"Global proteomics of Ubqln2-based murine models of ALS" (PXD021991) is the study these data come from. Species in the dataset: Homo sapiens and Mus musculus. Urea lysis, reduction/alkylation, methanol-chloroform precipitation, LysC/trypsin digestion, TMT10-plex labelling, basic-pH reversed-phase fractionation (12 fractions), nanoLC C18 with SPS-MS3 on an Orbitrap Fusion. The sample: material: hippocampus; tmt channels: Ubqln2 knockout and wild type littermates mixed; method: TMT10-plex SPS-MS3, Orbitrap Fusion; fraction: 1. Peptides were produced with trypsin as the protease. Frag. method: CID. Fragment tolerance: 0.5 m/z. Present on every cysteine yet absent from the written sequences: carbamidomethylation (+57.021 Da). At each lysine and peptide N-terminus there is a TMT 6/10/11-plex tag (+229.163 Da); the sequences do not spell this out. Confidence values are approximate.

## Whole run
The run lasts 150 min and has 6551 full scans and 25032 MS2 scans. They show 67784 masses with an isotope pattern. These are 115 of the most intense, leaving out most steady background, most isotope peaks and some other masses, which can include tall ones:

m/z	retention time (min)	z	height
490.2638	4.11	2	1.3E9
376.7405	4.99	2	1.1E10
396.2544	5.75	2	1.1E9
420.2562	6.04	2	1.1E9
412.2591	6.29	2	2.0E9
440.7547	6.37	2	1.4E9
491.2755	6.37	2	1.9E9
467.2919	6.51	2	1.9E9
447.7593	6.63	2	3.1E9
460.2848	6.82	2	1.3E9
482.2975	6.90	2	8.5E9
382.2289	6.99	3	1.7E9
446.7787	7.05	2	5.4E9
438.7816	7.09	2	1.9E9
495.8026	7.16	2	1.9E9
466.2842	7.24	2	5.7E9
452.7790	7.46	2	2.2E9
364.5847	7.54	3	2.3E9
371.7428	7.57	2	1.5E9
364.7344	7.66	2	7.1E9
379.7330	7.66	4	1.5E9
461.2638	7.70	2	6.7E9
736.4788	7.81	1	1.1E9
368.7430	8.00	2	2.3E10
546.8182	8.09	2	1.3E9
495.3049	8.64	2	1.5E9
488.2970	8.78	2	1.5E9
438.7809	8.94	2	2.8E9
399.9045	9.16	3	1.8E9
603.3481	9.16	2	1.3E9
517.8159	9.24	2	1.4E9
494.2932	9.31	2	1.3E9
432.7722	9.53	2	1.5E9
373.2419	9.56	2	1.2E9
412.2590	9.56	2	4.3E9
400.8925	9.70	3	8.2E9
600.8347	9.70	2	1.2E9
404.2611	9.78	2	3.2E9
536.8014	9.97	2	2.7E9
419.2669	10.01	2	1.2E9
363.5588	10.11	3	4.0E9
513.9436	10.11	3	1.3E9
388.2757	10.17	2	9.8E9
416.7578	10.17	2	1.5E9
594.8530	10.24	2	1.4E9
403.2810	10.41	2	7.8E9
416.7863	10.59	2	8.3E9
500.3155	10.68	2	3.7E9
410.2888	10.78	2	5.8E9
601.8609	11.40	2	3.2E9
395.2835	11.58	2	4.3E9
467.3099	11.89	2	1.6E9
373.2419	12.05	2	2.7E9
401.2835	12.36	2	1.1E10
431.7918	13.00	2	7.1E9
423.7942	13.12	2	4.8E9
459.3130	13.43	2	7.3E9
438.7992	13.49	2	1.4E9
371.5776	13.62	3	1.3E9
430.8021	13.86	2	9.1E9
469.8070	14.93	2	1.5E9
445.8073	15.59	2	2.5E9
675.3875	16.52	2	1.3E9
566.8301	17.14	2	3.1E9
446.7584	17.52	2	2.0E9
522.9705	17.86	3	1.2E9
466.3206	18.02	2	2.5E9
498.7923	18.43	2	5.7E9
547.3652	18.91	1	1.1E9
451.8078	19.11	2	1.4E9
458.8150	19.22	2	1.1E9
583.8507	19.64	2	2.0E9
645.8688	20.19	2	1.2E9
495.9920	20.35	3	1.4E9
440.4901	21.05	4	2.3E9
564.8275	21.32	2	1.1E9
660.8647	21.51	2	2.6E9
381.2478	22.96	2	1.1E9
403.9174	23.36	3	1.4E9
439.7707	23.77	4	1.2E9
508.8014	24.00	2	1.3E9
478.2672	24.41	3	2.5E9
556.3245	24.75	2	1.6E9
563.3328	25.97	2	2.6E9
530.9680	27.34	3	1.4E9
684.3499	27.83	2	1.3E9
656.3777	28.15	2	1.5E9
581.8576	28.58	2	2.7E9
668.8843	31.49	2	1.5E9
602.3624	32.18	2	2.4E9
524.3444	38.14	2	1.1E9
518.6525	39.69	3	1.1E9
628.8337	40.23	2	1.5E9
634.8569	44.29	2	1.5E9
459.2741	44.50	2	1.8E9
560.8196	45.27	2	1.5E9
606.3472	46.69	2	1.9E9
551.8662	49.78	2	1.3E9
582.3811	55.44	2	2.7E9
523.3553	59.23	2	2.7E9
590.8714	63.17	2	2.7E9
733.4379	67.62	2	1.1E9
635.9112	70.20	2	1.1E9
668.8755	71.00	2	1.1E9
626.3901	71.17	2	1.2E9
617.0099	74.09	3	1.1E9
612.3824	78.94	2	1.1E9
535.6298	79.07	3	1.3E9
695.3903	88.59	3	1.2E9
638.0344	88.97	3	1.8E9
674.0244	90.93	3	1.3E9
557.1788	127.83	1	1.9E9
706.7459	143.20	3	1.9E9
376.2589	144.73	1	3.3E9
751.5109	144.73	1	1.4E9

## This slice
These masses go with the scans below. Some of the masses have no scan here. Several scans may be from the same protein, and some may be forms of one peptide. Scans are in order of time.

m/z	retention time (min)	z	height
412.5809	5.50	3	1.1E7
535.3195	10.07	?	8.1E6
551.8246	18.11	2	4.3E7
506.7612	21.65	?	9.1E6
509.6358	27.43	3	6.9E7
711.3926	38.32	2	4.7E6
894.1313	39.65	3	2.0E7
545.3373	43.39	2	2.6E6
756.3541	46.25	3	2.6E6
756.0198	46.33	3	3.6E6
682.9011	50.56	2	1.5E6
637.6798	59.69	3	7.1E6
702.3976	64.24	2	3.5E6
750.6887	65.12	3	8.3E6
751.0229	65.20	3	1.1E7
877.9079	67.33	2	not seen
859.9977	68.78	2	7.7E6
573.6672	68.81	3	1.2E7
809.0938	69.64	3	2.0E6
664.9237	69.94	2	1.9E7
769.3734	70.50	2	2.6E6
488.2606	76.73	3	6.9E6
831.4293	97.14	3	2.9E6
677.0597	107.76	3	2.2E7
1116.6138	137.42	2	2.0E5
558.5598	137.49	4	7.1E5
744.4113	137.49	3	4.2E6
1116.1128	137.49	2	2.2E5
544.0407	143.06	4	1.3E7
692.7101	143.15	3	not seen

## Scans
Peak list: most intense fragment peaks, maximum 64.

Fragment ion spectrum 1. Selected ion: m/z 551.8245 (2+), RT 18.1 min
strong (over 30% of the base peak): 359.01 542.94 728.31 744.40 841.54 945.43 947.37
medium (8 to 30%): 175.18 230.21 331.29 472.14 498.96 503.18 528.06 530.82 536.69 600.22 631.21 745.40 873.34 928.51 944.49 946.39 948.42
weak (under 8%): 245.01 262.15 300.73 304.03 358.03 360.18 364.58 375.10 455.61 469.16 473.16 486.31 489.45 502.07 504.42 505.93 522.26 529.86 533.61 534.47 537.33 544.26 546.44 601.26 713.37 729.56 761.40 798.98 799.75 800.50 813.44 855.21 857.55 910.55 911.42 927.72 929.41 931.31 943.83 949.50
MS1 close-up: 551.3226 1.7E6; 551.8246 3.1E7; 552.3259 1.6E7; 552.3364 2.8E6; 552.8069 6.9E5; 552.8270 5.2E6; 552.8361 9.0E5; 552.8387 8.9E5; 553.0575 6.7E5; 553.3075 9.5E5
Candidate peptides:
1. ELQQLSR [0.98]
Fragment assignments: 175.18 is y1 | 262.15 is y2 | 375.10 is y3 | 503.18 is y4 | 631.21 is y5 | 744.40 is y6 | 359.01 is b1 | 472.14 is b2 | 600.22 is b3 | 728.31 is b4 | 841.54 is b5 | 928.51 is b6 | 245.01 is y2-NH3 | 358.03 is y3-NH3 | 910.55 is b6-H2O | 331.29 is a1 | 813.44 is a5 | 542.94 is precursor-H2O++ | 360.18 is b1 M+1 | 473.16 is b2 M+1 | 601.26 is b3 M+1 | 745.40 is y6 M+1 | 929.41 is b6 M+1

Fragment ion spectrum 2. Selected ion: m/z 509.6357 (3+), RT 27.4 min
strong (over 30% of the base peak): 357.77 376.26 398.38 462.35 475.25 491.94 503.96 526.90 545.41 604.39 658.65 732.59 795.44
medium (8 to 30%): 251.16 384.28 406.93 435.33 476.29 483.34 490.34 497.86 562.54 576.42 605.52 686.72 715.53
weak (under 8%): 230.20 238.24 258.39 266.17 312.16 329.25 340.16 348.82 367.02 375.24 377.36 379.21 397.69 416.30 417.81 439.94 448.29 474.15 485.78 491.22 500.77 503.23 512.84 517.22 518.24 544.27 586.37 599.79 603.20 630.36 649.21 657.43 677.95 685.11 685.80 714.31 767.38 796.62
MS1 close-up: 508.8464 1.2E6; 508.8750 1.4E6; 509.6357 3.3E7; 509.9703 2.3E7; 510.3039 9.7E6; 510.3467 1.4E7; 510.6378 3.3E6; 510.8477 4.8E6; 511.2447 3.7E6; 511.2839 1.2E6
Candidate peptides:
1. VSELHQEVK [0.99]
Fragment assignments: 376.26 is y1 | 475.25 is y2 | 604.39 is y3 | 732.59 is y4 | 435.33 is y5++ | 491.94 is y6++ | 599.79 is y8++ | 329.25 is b1 | 416.30 is b2 | 545.41 is b3 | 795.44 is b5 | 398.38 is b5++ | 462.35 is b6++ | 526.90 is b7++ | 576.42 is b8++ | 586.37 is y3-H2O | 503.96 is precursor-H2O+++ | 377.36 is y1 M+1 | 476.29 is y2 M+1 | 605.52 is y3 M+1 | 796.62 is b5 M+1

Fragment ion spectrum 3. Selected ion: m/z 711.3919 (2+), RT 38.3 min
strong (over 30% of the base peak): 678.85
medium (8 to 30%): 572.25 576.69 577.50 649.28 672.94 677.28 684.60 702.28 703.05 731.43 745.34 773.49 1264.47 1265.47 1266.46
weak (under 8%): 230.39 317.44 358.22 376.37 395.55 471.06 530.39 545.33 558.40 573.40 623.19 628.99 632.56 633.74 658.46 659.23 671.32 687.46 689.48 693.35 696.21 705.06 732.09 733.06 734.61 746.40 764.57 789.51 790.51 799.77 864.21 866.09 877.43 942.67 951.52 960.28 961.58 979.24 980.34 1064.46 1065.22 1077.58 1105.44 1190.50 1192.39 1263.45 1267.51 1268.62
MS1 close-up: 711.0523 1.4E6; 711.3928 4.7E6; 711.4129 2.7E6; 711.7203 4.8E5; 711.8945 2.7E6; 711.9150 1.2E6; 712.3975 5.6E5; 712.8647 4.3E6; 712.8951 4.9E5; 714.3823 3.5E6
Candidate peptides:
1. SGSSEISTVIGR [0.99]
Fragment assignments: 545.33 is y5 | 745.34 is y7 | 961.58 is y9 | 1105.44 is y11 | 677.28 is b5 | 790.51 is b6 | 877.43 is b7 | 1077.58 is b9 | 1190.50 is b10 | 530.39 is b4-H2O | 659.23 is b5-H2O | 649.28 is a5 | 702.28 is precursor-H2O++ | 746.40 is y7 M+1

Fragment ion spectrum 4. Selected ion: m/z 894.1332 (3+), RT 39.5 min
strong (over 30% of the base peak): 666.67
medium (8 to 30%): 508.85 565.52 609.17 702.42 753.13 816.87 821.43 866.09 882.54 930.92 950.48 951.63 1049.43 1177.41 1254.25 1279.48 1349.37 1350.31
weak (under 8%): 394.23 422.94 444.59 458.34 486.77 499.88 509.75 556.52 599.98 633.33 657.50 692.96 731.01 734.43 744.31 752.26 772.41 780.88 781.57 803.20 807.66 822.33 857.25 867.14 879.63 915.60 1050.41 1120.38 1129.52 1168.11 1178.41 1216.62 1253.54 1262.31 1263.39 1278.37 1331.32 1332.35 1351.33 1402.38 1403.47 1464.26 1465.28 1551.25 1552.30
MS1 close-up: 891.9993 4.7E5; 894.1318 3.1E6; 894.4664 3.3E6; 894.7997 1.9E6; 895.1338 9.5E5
Candidate peptides:
1. KAEGATLSN(deam)ATGAVESTSQAGDR [0.98]
Fragment assignments: 633.33 is y6 | 734.43 is y7 | 821.43 is y8 | 950.48 is y9 | 1049.43 is y10 | 1120.38 is y11 | 1177.41 is y12 | 1278.37 is y13 | 1349.37 is y14 | 394.23 is b3++ | 422.94 is b4++ | 915.60 is b5 | 458.34 is b5++ | 508.85 is b6++ | 1129.52 is b7 | 565.52 is b7++ | 1216.62 is b8 | 609.17 is b8++ | 752.26 is b11++ | 780.88 is b12++ | 816.87 is b13++ | 866.09 is b14++ | 930.92 is b15++ | 1253.54 is b22++ | 803.20 is y8-H2O | 822.33 is y8 M+1 | 1050.41 is y10 M+1 | 1178.41 is y12 M+1 | 1350.31 is y14 M+1

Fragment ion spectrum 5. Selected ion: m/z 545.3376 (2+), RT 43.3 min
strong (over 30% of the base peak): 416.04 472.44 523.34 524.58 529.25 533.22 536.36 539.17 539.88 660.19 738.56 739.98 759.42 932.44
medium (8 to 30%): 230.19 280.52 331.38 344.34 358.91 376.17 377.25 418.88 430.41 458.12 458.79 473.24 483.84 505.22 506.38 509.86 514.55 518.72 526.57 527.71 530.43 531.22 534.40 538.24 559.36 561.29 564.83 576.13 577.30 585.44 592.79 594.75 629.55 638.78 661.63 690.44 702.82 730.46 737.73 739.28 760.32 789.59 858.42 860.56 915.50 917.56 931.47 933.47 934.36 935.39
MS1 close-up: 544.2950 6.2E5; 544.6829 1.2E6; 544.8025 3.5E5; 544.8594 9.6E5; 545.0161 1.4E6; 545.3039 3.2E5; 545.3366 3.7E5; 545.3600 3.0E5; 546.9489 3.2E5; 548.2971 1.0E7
Candidate peptides:
1. TVMVVVGR [0.99]
Fragment assignments: 529.25 is y5 | 759.42 is y7 | 561.29 is b3 | 858.42 is b6 | 915.50 is b7 | 533.22 is a3 | 660.19 is y6 or b4 | 536.36 is precursor-H2O++ | 530.43 is y5 M+1

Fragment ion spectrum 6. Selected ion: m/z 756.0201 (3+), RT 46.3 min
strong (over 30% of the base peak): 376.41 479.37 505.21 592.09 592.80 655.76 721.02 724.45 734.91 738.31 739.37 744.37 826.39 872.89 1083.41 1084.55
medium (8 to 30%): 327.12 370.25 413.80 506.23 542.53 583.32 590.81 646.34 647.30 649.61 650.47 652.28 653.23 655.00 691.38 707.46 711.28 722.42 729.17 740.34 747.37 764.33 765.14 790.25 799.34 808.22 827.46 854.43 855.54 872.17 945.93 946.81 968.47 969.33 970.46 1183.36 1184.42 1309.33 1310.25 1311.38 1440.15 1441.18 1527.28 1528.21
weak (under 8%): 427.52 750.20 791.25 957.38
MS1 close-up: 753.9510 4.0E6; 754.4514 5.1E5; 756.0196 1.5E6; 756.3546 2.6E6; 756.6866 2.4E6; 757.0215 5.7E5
Candidate peptides:
1. TSCLYNDPEMSSM(ox)EK [0.99]
Fragment assignments: 376.41 is y1 | 505.21 is y2 | 652.28 is y3 | 739.37 is y4 | 370.25 is y4++ | 826.39 is y5 | 413.80 is y5++ | 957.38 is y6 | 479.37 is y6++ | 592.09 is y8++ | 691.38 is b4 | 854.43 is b5 | 968.47 is b6 | 1083.41 is b7 | 542.53 is b7++ | 590.81 is b8++ | 655.76 is b9++ | 721.02 is b10++ | 764.33 is b11++ | 945.93 is b14++ | 722.42 is y4-NH3 | 583.32 is y8-H2O++ | 646.34 is b9-H2O++ | 750.20 is precursor-H2O+++ | 506.23 is y2 M+1 | 653.23 is y3 M+1 | 740.34 is y4 M+1 | 827.46 is y5 M+1 | 969.33 is b6 M+1 | 1084.55 is b7 M+1

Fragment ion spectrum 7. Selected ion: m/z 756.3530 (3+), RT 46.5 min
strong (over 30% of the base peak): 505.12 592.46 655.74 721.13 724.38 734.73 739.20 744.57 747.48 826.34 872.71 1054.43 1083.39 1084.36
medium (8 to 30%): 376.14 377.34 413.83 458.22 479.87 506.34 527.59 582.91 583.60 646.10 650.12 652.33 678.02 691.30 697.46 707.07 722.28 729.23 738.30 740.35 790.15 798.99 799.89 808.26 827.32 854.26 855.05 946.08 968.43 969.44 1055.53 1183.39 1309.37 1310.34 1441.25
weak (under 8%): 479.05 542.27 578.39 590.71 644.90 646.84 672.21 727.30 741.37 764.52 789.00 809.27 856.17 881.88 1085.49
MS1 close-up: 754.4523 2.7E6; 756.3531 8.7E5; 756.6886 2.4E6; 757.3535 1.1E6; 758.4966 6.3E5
Candidate peptides:
1. TSCLYNDPEMSSM(ox)EK as its M+1 isotope [0.95]
Fragment assignments: 376.14 is y1 | 505.12 is y2 | 652.33 is y3 | 739.20 is y4 | 826.34 is y5 | 413.83 is y5++ | 479.05 is y6++ | 1183.39 is y8 | 592.46 is y8++ | 650.12 is y9++ | 707.07 is y10++ | 578.39 is b3 | 691.30 is b4 | 854.26 is b5 | 1083.39 is b7 | 542.27 is b7++ | 590.71 is b8++ | 1309.37 is b9 | 655.74 is b9++ | 721.13 is b10++ | 764.52 is b11++ | 946.08 is b14++ | 798.99 is b12-H2O++ | 808.26 is y5-H2O or b12++ | 968.43 is b6 or y14++ | 740.35 is y4 M+1 | 827.32 is y5 M+1 | 1084.36 is b7 M+1 | 1310.34 is b9 M+1

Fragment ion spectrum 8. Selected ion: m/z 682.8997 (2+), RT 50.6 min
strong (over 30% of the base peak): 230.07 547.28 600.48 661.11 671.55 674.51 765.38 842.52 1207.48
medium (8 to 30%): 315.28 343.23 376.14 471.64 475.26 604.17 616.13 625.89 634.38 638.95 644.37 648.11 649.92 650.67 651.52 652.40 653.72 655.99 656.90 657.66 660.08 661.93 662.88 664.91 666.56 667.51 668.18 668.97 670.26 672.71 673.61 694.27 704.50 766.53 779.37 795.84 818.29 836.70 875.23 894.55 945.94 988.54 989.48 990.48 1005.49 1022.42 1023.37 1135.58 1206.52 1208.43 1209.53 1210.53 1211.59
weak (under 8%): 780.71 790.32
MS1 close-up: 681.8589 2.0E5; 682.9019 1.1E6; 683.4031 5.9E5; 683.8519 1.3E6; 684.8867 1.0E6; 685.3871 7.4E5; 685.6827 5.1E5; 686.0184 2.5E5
Candidate peptides:
1. IQEAFGNK [0.99]
Fragment assignments: 376.14 is y1 | 547.28 is y3 | 694.27 is y4 | 765.38 is y5 | 894.55 is y6 | 1022.42 is y7 | 343.23 is b1 | 600.48 is b3 | 671.55 is b4 | 818.29 is b5 | 989.48 is b7 | 1005.49 is y7-NH3 | 315.28 is a1 | 790.32 is a5 | 672.71 is b4 M+1 | 766.53 is y5 M+1 | 1023.37 is y7 M+1

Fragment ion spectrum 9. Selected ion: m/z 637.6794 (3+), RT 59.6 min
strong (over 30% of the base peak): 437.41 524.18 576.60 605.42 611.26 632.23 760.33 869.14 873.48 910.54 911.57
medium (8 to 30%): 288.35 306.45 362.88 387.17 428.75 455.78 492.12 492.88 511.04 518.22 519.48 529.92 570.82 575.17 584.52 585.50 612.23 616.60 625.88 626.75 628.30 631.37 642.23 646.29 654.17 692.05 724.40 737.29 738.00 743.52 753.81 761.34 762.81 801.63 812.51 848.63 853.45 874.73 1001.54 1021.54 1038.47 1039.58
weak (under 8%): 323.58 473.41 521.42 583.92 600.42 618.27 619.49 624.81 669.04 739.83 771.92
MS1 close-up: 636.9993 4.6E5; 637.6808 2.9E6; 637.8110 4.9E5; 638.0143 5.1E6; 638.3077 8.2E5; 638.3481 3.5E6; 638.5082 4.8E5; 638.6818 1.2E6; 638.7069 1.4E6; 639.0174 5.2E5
Candidate peptides:
1. NSSGANLQGELSHVIR [0.99]
Fragment assignments: 387.17 is y3 | 524.18 is y4 | 611.26 is y5 | 724.40 is y6 | 362.88 is y6++ | 853.45 is y7 | 910.54 is y8 | 455.78 is y8++ | 1038.47 is y9 | 576.60 is y10++ | 669.04 is y12++ | 518.22 is b3 | 575.17 is b4 | 646.29 is b5 | 323.58 is b5++ | 760.33 is b6 | 873.48 is b7 | 437.41 is b7++ | 1001.54 is b8 | 529.92 is b9++ | 762.81 is b13++ | 812.51 is b14++ | 869.14 is b15++ | 628.30 is b5-H2O | 618.27 is a5 | 288.35 is y2 or b4++ | 612.23 is y5 M+1 | 761.34 is b6 M+1 | 911.57 is y8 M+1 | 1039.58 is y9 M+1

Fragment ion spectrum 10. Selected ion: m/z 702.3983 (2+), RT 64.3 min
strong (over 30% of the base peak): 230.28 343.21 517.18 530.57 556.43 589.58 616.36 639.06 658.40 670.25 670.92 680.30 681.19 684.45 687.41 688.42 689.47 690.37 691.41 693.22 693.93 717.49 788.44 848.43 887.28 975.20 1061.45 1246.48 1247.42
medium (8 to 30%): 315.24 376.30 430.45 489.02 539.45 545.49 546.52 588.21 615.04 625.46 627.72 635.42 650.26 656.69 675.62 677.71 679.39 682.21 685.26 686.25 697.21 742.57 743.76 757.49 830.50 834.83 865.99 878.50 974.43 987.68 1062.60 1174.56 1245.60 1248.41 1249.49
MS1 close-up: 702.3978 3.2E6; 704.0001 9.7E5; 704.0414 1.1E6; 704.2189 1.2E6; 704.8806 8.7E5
Candidate peptides:
1. LSSVTMPNVAR [0.99]
Fragment assignments: 556.43 is y5 | 687.41 is y6 | 788.44 is y7 | 887.28 is y8 | 974.43 is y9 | 1061.45 is y10 | 343.21 is b1 | 430.45 is b2 | 517.18 is b3 | 616.36 is b4 | 717.49 is b5 | 848.43 is b6 | 830.50 is b6-H2O | 315.24 is a1 | 693.22 is precursor-H2O++ | 1062.60 is y10 M+1

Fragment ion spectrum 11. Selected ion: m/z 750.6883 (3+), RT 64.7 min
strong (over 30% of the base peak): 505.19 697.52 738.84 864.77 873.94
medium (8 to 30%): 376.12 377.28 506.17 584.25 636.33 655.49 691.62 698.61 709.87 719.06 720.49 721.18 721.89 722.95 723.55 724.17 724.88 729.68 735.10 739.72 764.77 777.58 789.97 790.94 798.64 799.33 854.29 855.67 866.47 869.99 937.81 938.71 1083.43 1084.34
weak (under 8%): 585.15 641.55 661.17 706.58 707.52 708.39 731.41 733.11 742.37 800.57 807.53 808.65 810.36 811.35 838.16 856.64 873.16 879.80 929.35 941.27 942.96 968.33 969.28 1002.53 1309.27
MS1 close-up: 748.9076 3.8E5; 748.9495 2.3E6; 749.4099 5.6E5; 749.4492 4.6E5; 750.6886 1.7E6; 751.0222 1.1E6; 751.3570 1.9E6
Relative to scan 6, the neutral mass is about 16.00 Da lighter. Recurring here: that scan's b5, b6, b7, b9++, b10++, b11++, y1 and y2. Shifted by that mass, divided by the ion's charge: that scan's b14++ to 937.81, y3 to 636.33, y5 to 810.36, y6 to 941.27, y8++ to 584.25.
Candidate peptides:
1. TSCLYNDPEMSSMEK [0.99]
Fragment assignments: 376.12 is y1 | 505.19 is y2 | 636.33 is y3 | 810.36 is y5 | 941.27 is y6 | 584.25 is y8++ | 641.55 is y9++ | 854.29 is b5 | 968.33 is b6 | 1083.43 is b7 | 655.49 is b9++ | 721.18 is b10++ | 764.77 is b11++ | 937.81 is b14++ | 864.77 is b13-H2O++ | 377.28 is y1 M+1 | 506.17 is y2 M+1 | 969.28 is b6 M+1

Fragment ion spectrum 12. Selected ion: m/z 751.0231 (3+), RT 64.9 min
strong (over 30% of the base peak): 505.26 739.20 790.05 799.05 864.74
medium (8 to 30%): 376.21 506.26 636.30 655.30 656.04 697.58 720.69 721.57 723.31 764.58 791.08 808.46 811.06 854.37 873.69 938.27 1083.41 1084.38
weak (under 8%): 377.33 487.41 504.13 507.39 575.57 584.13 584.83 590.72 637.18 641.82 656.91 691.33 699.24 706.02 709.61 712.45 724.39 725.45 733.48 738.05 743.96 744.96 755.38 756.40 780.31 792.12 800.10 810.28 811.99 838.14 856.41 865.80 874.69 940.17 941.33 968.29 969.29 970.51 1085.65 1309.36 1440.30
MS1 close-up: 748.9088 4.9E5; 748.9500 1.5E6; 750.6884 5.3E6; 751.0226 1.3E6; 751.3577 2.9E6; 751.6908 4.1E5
Candidate peptides:
1. TSCLYNDPEMSSMEK as its M+1 isotope [0.99]
Fragment assignments: 376.21 is y1 | 505.26 is y2 | 636.30 is y3 | 723.31 is y4 | 810.28 is y5 | 641.82 is y9++ | 780.31 is y11++ | 691.33 is b4 | 854.37 is b5 | 968.29 is b6 | 1083.41 is b7 | 590.72 is b8++ | 655.30 is b9++ | 720.69 is b10++ | 764.58 is b11++ | 873.69 is b13++ | 938.27 is b14++ | 755.38 is b11-H2O++ | 799.05 is b12-H2O++ | 864.74 is b13-H2O++ | 377.33 is y1 M+1 | 506.26 is y2 M+1 | 637.18 is y3 M+1 | 724.39 is y4 M+1 | 1084.38 is b7 M+1

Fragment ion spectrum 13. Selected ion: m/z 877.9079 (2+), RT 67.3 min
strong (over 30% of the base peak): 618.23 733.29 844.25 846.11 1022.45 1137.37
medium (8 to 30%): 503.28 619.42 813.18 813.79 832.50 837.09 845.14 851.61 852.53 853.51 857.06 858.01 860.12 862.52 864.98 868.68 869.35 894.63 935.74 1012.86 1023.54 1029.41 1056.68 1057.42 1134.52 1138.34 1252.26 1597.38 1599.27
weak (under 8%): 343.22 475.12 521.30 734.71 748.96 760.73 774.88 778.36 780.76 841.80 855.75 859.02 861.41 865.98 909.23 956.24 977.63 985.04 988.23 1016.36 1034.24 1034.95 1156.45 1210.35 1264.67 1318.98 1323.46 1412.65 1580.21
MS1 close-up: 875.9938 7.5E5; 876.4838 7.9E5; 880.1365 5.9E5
Candidate peptides:
1. LCN(deam)DLMSCVQER [0.99]
Fragment assignments: 778.36 is y6 | 909.23 is y7 | 1022.45 is y8 | 1137.37 is y9 | 1252.26 is y10 | 1412.65 is y11 | 343.22 is b1 | 503.28 is b2 | 618.23 is b3 | 733.29 is b4 | 846.11 is b5 | 1323.46 is b9 | 475.12 is a2 | 868.68 is precursor-H2O++ | 619.42 is b3 M+1 | 1023.54 is y8 M+1 | 1138.34 is y9 M+1

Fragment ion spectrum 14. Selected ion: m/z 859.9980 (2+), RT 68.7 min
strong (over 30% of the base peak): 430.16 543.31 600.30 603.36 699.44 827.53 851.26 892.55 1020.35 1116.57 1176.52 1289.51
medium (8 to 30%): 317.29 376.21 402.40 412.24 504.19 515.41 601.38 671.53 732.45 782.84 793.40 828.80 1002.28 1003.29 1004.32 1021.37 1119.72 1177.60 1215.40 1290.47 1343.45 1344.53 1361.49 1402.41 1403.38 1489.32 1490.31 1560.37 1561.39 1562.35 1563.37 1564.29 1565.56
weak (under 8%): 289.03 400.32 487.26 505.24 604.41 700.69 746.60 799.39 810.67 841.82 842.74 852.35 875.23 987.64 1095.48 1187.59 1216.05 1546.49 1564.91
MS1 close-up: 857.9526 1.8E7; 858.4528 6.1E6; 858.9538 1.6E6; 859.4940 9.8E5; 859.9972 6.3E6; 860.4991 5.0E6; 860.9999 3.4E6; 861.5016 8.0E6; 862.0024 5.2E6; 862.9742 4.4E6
Candidate peptides:
1. SILGVQCEVQK [0.99]
Fragment assignments: 376.21 is y1 | 504.19 is y2 | 603.36 is y3 | 732.45 is y4 | 892.55 is y5 | 1020.35 is y6 | 1119.72 is y7 | 1176.52 is y8 | 1289.51 is y9 | 317.29 is b1 | 430.16 is b2 | 543.31 is b3 | 600.30 is b4 | 699.44 is b5 | 827.53 is b6 | 987.64 is b7 | 1116.57 is b8 | 1215.40 is b9 | 1343.45 is b10 | 487.26 is y2-NH3 | 875.23 is y5-NH3 | 412.24 is b2-H2O | 289.03 is a1 | 402.40 is a2 | 515.41 is a3 | 799.39 is a6 | 1187.59 is a9 | 851.26 is precursor-H2O++ | 505.24 is y2 M+1 | 601.38 is b4 M+1 | 604.41 is y3 M+1 | 1021.37 is y6 M+1 | 1177.60 is y8 M+1 | 1290.47 is y9 M+1 | 1344.53 is b10 M+1

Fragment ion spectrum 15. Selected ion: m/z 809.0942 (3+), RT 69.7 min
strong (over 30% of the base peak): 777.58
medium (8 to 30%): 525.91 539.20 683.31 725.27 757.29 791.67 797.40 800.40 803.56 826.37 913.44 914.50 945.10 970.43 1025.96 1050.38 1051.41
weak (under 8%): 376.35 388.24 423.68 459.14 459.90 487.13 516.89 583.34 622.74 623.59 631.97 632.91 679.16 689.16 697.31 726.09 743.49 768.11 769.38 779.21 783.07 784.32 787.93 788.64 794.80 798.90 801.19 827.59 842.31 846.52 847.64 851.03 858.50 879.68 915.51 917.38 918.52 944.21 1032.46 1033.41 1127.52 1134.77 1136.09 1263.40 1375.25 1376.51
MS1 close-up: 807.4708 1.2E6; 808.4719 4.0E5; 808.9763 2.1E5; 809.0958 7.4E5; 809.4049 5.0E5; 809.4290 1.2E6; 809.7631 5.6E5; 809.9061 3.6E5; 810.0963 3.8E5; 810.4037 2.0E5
Candidate peptides:
1. ASVPVYADETLHSTGEYK [0.99]
Fragment assignments: 539.20 is y2 | 725.27 is y4 | 826.37 is y5 | 913.44 is y6 | 1050.38 is y7 | 525.91 is y7++ | 632.91 is y9++ | 697.31 is y10++ | 970.43 is y15++ | 388.24 is b2 | 487.13 is b3 | 683.31 is b5 | 846.52 is b6 | 917.38 is b7 | 757.29 is b12++ | 800.40 is b13++ | 851.03 is b14++ | 1025.96 is b17++ | 1033.41 is y7-NH3 | 622.74 is b10-H2O++ | 1051.41 is y7 M+1

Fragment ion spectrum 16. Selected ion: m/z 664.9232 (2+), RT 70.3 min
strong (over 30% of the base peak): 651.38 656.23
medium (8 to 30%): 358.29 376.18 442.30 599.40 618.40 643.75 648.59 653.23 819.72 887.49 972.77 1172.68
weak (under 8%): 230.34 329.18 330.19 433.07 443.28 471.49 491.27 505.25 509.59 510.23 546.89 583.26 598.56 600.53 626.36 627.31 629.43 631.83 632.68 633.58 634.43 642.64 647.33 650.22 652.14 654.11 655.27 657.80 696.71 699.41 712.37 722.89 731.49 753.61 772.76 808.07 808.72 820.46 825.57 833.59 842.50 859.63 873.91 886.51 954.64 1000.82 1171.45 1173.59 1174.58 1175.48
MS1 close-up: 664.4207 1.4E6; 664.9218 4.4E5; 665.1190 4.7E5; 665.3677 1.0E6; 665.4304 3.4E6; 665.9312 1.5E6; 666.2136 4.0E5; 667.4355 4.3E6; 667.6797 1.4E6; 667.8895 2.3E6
Candidate peptides: no peptide assigned

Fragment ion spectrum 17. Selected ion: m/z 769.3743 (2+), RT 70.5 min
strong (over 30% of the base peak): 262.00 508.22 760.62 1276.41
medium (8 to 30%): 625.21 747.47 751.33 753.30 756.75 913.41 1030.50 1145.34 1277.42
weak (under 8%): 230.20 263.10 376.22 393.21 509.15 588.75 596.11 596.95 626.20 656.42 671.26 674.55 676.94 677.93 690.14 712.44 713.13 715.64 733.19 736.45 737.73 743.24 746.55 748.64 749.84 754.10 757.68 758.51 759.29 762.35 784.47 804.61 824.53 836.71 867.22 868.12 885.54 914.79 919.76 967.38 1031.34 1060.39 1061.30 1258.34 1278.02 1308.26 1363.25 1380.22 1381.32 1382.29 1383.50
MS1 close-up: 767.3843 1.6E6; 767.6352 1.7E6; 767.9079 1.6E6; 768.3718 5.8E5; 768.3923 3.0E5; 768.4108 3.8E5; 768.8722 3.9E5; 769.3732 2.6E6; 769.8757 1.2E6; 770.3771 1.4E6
Candidate peptides:
1. YDYLEFTDSR [0.99]
Fragment assignments: 262.00 is y2 | 625.21 is y5 | 867.22 is y7 | 1030.50 is y8 | 1145.34 is y9 | 393.21 is b1 | 508.22 is b2 | 671.26 is b3 | 784.47 is b4 | 913.41 is b5 | 1060.39 is b6 | 1276.41 is b8 | 760.62 is precursor-H2O++ | 509.15 is b2 M+1 | 626.20 is y5 M+1 | 1031.34 is y8 M+1 | 1061.30 is b6 M+1 | 1277.42 is b8 M+1

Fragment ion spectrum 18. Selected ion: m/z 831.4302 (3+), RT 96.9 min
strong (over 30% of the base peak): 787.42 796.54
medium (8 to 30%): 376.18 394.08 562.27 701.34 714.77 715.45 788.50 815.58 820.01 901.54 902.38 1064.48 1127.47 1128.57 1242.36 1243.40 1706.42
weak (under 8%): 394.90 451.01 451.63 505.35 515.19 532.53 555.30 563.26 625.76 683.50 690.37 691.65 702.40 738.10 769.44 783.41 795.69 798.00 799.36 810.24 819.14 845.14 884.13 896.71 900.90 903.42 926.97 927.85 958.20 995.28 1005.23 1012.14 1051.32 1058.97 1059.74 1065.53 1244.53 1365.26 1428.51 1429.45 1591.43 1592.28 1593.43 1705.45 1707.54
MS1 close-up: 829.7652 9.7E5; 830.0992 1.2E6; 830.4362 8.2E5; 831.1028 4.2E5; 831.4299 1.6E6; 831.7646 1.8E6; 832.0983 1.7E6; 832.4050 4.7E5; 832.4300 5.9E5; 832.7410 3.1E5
Candidate peptides:
1. TAIGEPESIDWYNPQGEK [0.99]
Fragment assignments: 376.18 is y1 | 505.35 is y2 | 562.27 is y3 | 690.37 is y4 | 787.42 is y5 | 394.08 is y5++ | 901.54 is y6 | 1064.48 is y7 | 625.76 is y8++ | 783.41 is y11++ | 515.19 is b3 | 701.34 is b5 | 1127.47 is b9 | 1428.51 is b11 | 714.77 is b11++ | 796.54 is b12++ | 1058.97 is b17++ | 769.44 is y5-H2O | 563.26 is y3 M+1 | 702.40 is b5 M+1 | 902.38 is y6 M+1 | 1065.53 is y7 M+1

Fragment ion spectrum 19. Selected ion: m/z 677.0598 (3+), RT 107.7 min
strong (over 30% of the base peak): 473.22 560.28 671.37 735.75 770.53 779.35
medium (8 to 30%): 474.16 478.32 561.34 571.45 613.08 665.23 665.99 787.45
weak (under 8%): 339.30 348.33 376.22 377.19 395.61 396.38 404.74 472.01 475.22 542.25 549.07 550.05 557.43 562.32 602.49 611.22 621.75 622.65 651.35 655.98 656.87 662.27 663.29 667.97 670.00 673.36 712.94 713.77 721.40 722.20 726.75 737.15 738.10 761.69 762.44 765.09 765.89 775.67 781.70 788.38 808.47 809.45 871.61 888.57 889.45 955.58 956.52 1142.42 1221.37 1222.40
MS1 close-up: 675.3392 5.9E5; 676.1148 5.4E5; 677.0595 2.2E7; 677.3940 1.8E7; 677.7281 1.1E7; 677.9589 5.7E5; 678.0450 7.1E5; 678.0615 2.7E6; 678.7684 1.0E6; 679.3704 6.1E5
Candidate peptides:
1. INHTIFWTNLSPK [0.99]
Fragment assignments: 376.22 is y1 | 473.22 is y2 | 560.28 is y3 | 787.45 is y5 | 888.57 is y6 | 348.33 is b4++ | 808.47 is b5 | 404.74 is b5++ | 955.58 is b6 | 478.32 is b6++ | 571.45 is b7++ | 621.75 is b8++ | 735.75 is b10++ | 779.35 is b11++ | 542.25 is y3-H2O | 602.49 is y8-H2O++ | 613.08 is b8-H2O++ | 670.00 is b9-H2O++ | 671.37 is precursor-H2O+++ | 377.19 is y1 M+1 | 474.16 is y2 M+1 | 561.34 is y3 M+1 | 788.38 is y5 M+1 | 809.45 is b5 M+1 | 889.45 is y6 M+1

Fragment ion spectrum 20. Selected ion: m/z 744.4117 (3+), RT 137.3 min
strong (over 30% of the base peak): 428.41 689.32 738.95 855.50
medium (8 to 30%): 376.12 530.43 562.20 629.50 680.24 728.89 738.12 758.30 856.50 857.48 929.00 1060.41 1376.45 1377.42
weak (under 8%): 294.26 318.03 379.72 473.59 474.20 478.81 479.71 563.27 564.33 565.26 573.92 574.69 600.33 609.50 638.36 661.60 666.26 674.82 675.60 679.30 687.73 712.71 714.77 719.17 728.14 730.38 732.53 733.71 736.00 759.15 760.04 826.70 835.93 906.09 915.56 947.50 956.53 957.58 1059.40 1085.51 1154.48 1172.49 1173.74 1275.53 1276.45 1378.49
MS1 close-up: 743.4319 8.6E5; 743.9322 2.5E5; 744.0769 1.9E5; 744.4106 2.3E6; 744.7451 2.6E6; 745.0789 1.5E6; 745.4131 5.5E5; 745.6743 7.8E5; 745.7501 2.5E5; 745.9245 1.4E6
Candidate peptides:
1. QELSQMLSETPPVWK [0.99]
Fragment assignments: 376.12 is y1 | 562.20 is y2 | 758.30 is y4 | 379.72 is y4++ | 855.50 is y5 | 428.41 is y5++ | 956.53 is y6 | 478.81 is y6++ | 1085.51 is y7 | 1172.49 is y8 | 600.33 is b3 | 1059.40 is b7 | 530.43 is b7++ | 573.92 is b8++ | 1275.53 is b9 | 638.36 is b9++ | 1376.45 is b10 | 689.32 is b10++ | 1154.48 is y8-H2O | 629.50 is b9-H2O++ | 680.24 is b10-H2O++ or b10-NH3++ | 759.15 is y4 M+1 | 856.50 is y5 M+1 | 1276.45 is b9 M+1 | 1377.42 is b10 M+1

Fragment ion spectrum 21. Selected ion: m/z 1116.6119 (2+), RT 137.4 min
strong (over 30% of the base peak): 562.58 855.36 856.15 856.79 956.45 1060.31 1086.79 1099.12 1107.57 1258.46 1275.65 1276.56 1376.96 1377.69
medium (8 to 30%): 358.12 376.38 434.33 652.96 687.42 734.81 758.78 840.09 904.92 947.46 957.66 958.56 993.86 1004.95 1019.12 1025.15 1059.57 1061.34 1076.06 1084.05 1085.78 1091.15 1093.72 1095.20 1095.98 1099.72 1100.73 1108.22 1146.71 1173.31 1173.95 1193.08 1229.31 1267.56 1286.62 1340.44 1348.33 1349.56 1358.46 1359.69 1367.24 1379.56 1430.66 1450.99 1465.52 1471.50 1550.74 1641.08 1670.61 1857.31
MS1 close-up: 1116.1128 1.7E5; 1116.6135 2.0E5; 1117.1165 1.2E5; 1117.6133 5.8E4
Candidate peptides:
1. QELSQMLSETPPVWK as its M+1 isotope [0.95]
Fragment assignments: 376.38 is y1 | 562.58 is y2 | 855.36 is y5 | 956.45 is y6 | 1085.78 is y7 | 358.12 is b1 | 687.42 is b4 | 1059.57 is b7 | 1146.71 is b8 | 1275.65 is b9 | 1376.96 is b10 | 1359.69 is b10-NH3 | 1107.57 is precursor-H2O++

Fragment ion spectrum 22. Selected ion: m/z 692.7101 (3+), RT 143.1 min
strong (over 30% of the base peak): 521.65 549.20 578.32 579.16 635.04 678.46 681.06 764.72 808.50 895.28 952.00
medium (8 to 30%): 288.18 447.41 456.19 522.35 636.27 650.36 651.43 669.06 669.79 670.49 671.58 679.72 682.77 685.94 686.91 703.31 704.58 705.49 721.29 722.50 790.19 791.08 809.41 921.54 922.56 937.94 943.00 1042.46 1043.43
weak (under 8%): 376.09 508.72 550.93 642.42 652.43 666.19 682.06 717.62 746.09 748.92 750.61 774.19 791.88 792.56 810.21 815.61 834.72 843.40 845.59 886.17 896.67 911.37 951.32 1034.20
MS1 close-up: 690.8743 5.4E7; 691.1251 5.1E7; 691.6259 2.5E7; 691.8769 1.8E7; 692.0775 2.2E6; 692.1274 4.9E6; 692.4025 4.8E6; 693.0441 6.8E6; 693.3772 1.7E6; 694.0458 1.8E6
Candidate peptides:
1. NIANPTAMLLSATNM(ox)LR [0.99]
Fragment assignments: 288.18 is y2 | 549.20 is y4 | 650.36 is y5 | 721.29 is y6 | 808.50 is y7 | 921.54 is y8 | 642.42 is b4 | 911.37 is b7 | 1042.46 is b8 | 521.65 is b8++ | 578.32 is b9++ | 635.04 is b10++ | 678.46 is b11++ | 764.72 is b13++ | 895.28 is b15++ | 952.00 is b16++ | 703.31 is y6-H2O | 651.43 is y5 M+1 | 809.41 is y7 M+1 | 922.56 is y8 M+1 | 1043.43 is b8 M+1

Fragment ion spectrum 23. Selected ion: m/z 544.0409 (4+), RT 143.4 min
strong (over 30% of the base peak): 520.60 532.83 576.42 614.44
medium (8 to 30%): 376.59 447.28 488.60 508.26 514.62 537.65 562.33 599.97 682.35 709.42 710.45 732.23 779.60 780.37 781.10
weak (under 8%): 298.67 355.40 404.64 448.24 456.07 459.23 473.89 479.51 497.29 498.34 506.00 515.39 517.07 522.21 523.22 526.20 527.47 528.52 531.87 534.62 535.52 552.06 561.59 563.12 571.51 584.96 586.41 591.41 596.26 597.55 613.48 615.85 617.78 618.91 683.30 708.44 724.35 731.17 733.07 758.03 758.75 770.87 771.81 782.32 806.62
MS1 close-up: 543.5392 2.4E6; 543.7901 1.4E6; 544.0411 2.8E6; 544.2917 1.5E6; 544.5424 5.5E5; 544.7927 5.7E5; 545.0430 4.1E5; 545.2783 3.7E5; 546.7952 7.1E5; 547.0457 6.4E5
Candidate peptides: unassigned

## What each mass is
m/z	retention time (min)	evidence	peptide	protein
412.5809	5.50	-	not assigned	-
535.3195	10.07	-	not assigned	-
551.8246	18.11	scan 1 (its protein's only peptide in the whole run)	ELQQLSR	Adgrg1 (rests on one peptide)
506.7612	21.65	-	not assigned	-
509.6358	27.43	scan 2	VSELHQEVK	Pacsin1
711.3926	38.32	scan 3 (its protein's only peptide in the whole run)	SGSSEISTVIGR	Csmd3 (rests on one peptide)
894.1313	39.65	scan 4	KAEGATLSN(deam)ATGAVESTSQAGDR	Pacsin1
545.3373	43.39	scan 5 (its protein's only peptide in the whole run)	TVMVVVGR	Gdap2 (rests on one peptide)
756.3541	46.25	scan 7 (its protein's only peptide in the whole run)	TSCLYNDPEMSSM(ox)EK as its M+1 isotope	Prune2 (rests on one peptide)
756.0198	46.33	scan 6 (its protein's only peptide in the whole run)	TSCLYNDPEMSSM(ox)EK	Prune2 (rests on one peptide)
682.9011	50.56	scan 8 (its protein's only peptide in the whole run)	IQEAFGNK	Plcxd2 (rests on one peptide)
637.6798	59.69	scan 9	NSSGANLQGELSHVIR	Zzef1
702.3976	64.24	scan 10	LSSVTMPNVAR	Tenm4
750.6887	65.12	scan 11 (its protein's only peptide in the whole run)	TSCLYNDPEMSSMEK	Prune2 (rests on one peptide)
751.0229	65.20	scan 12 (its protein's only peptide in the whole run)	TSCLYNDPEMSSMEK as its M+1 isotope	Prune2 (rests on one peptide)
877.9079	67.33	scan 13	LCN(deam)DLMSCVQER	Pacsin1
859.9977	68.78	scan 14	SILGVQCEVQK	Tenm4
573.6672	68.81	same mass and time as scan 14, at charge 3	SILGVQCEVQK	Tenm4
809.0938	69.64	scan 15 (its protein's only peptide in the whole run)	ASVPVYADETLHSTGEYK	Ajap1 (rests on one peptide)
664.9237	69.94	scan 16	not assigned	-
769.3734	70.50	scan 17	YDYLEFTDSR	Zzef1
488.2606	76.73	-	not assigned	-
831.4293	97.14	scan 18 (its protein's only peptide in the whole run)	TAIGEPESIDWYNPQGEK	Ncam2 (rests on one peptide)
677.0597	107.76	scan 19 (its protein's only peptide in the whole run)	INHTIFWTNLSPK	Sod2 (rests on one peptide)
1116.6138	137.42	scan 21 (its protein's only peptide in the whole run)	QELSQMLSETPPVWK as its M+1 isotope	Micu3 (rests on one peptide)
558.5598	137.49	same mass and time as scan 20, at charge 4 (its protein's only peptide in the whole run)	QELSQMLSETPPVWK	Micu3 (rests on one peptide)
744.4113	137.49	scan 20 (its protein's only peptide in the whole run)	QELSQMLSETPPVWK	Micu3 (rests on one peptide)
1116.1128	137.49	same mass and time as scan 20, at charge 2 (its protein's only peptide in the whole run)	QELSQMLSETPPVWK	Micu3 (rests on one peptide)
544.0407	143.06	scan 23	not assigned	-
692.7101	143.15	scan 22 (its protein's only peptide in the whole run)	NIANPTAMLLSATNM(ox)LR	Idh3b (rests on one peptide)

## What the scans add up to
- Scans 2, 4 and 13: 3 peptides of Protein kinase C and casein kinase substrate in neurons protein 1 (Pacsin1, Q61644). These scans cover residues 35-46, 91-99 and 319-341 of its 441 residues.
- Scans 9 and 17: 2 peptides of Zinc finger ZZ-type and EF-hand domain-containing protein 1 (Zzef1, Q5SSH7). These scans cover residues 142-157 and 1135-1144 of its 2924 residues.
- Scans 10 and 14: 2 peptides of Teneurin-4 (Tenm4, Q3UHK6). These scans cover residues 1955-1965 and 2520-2530 of its 2771 residues.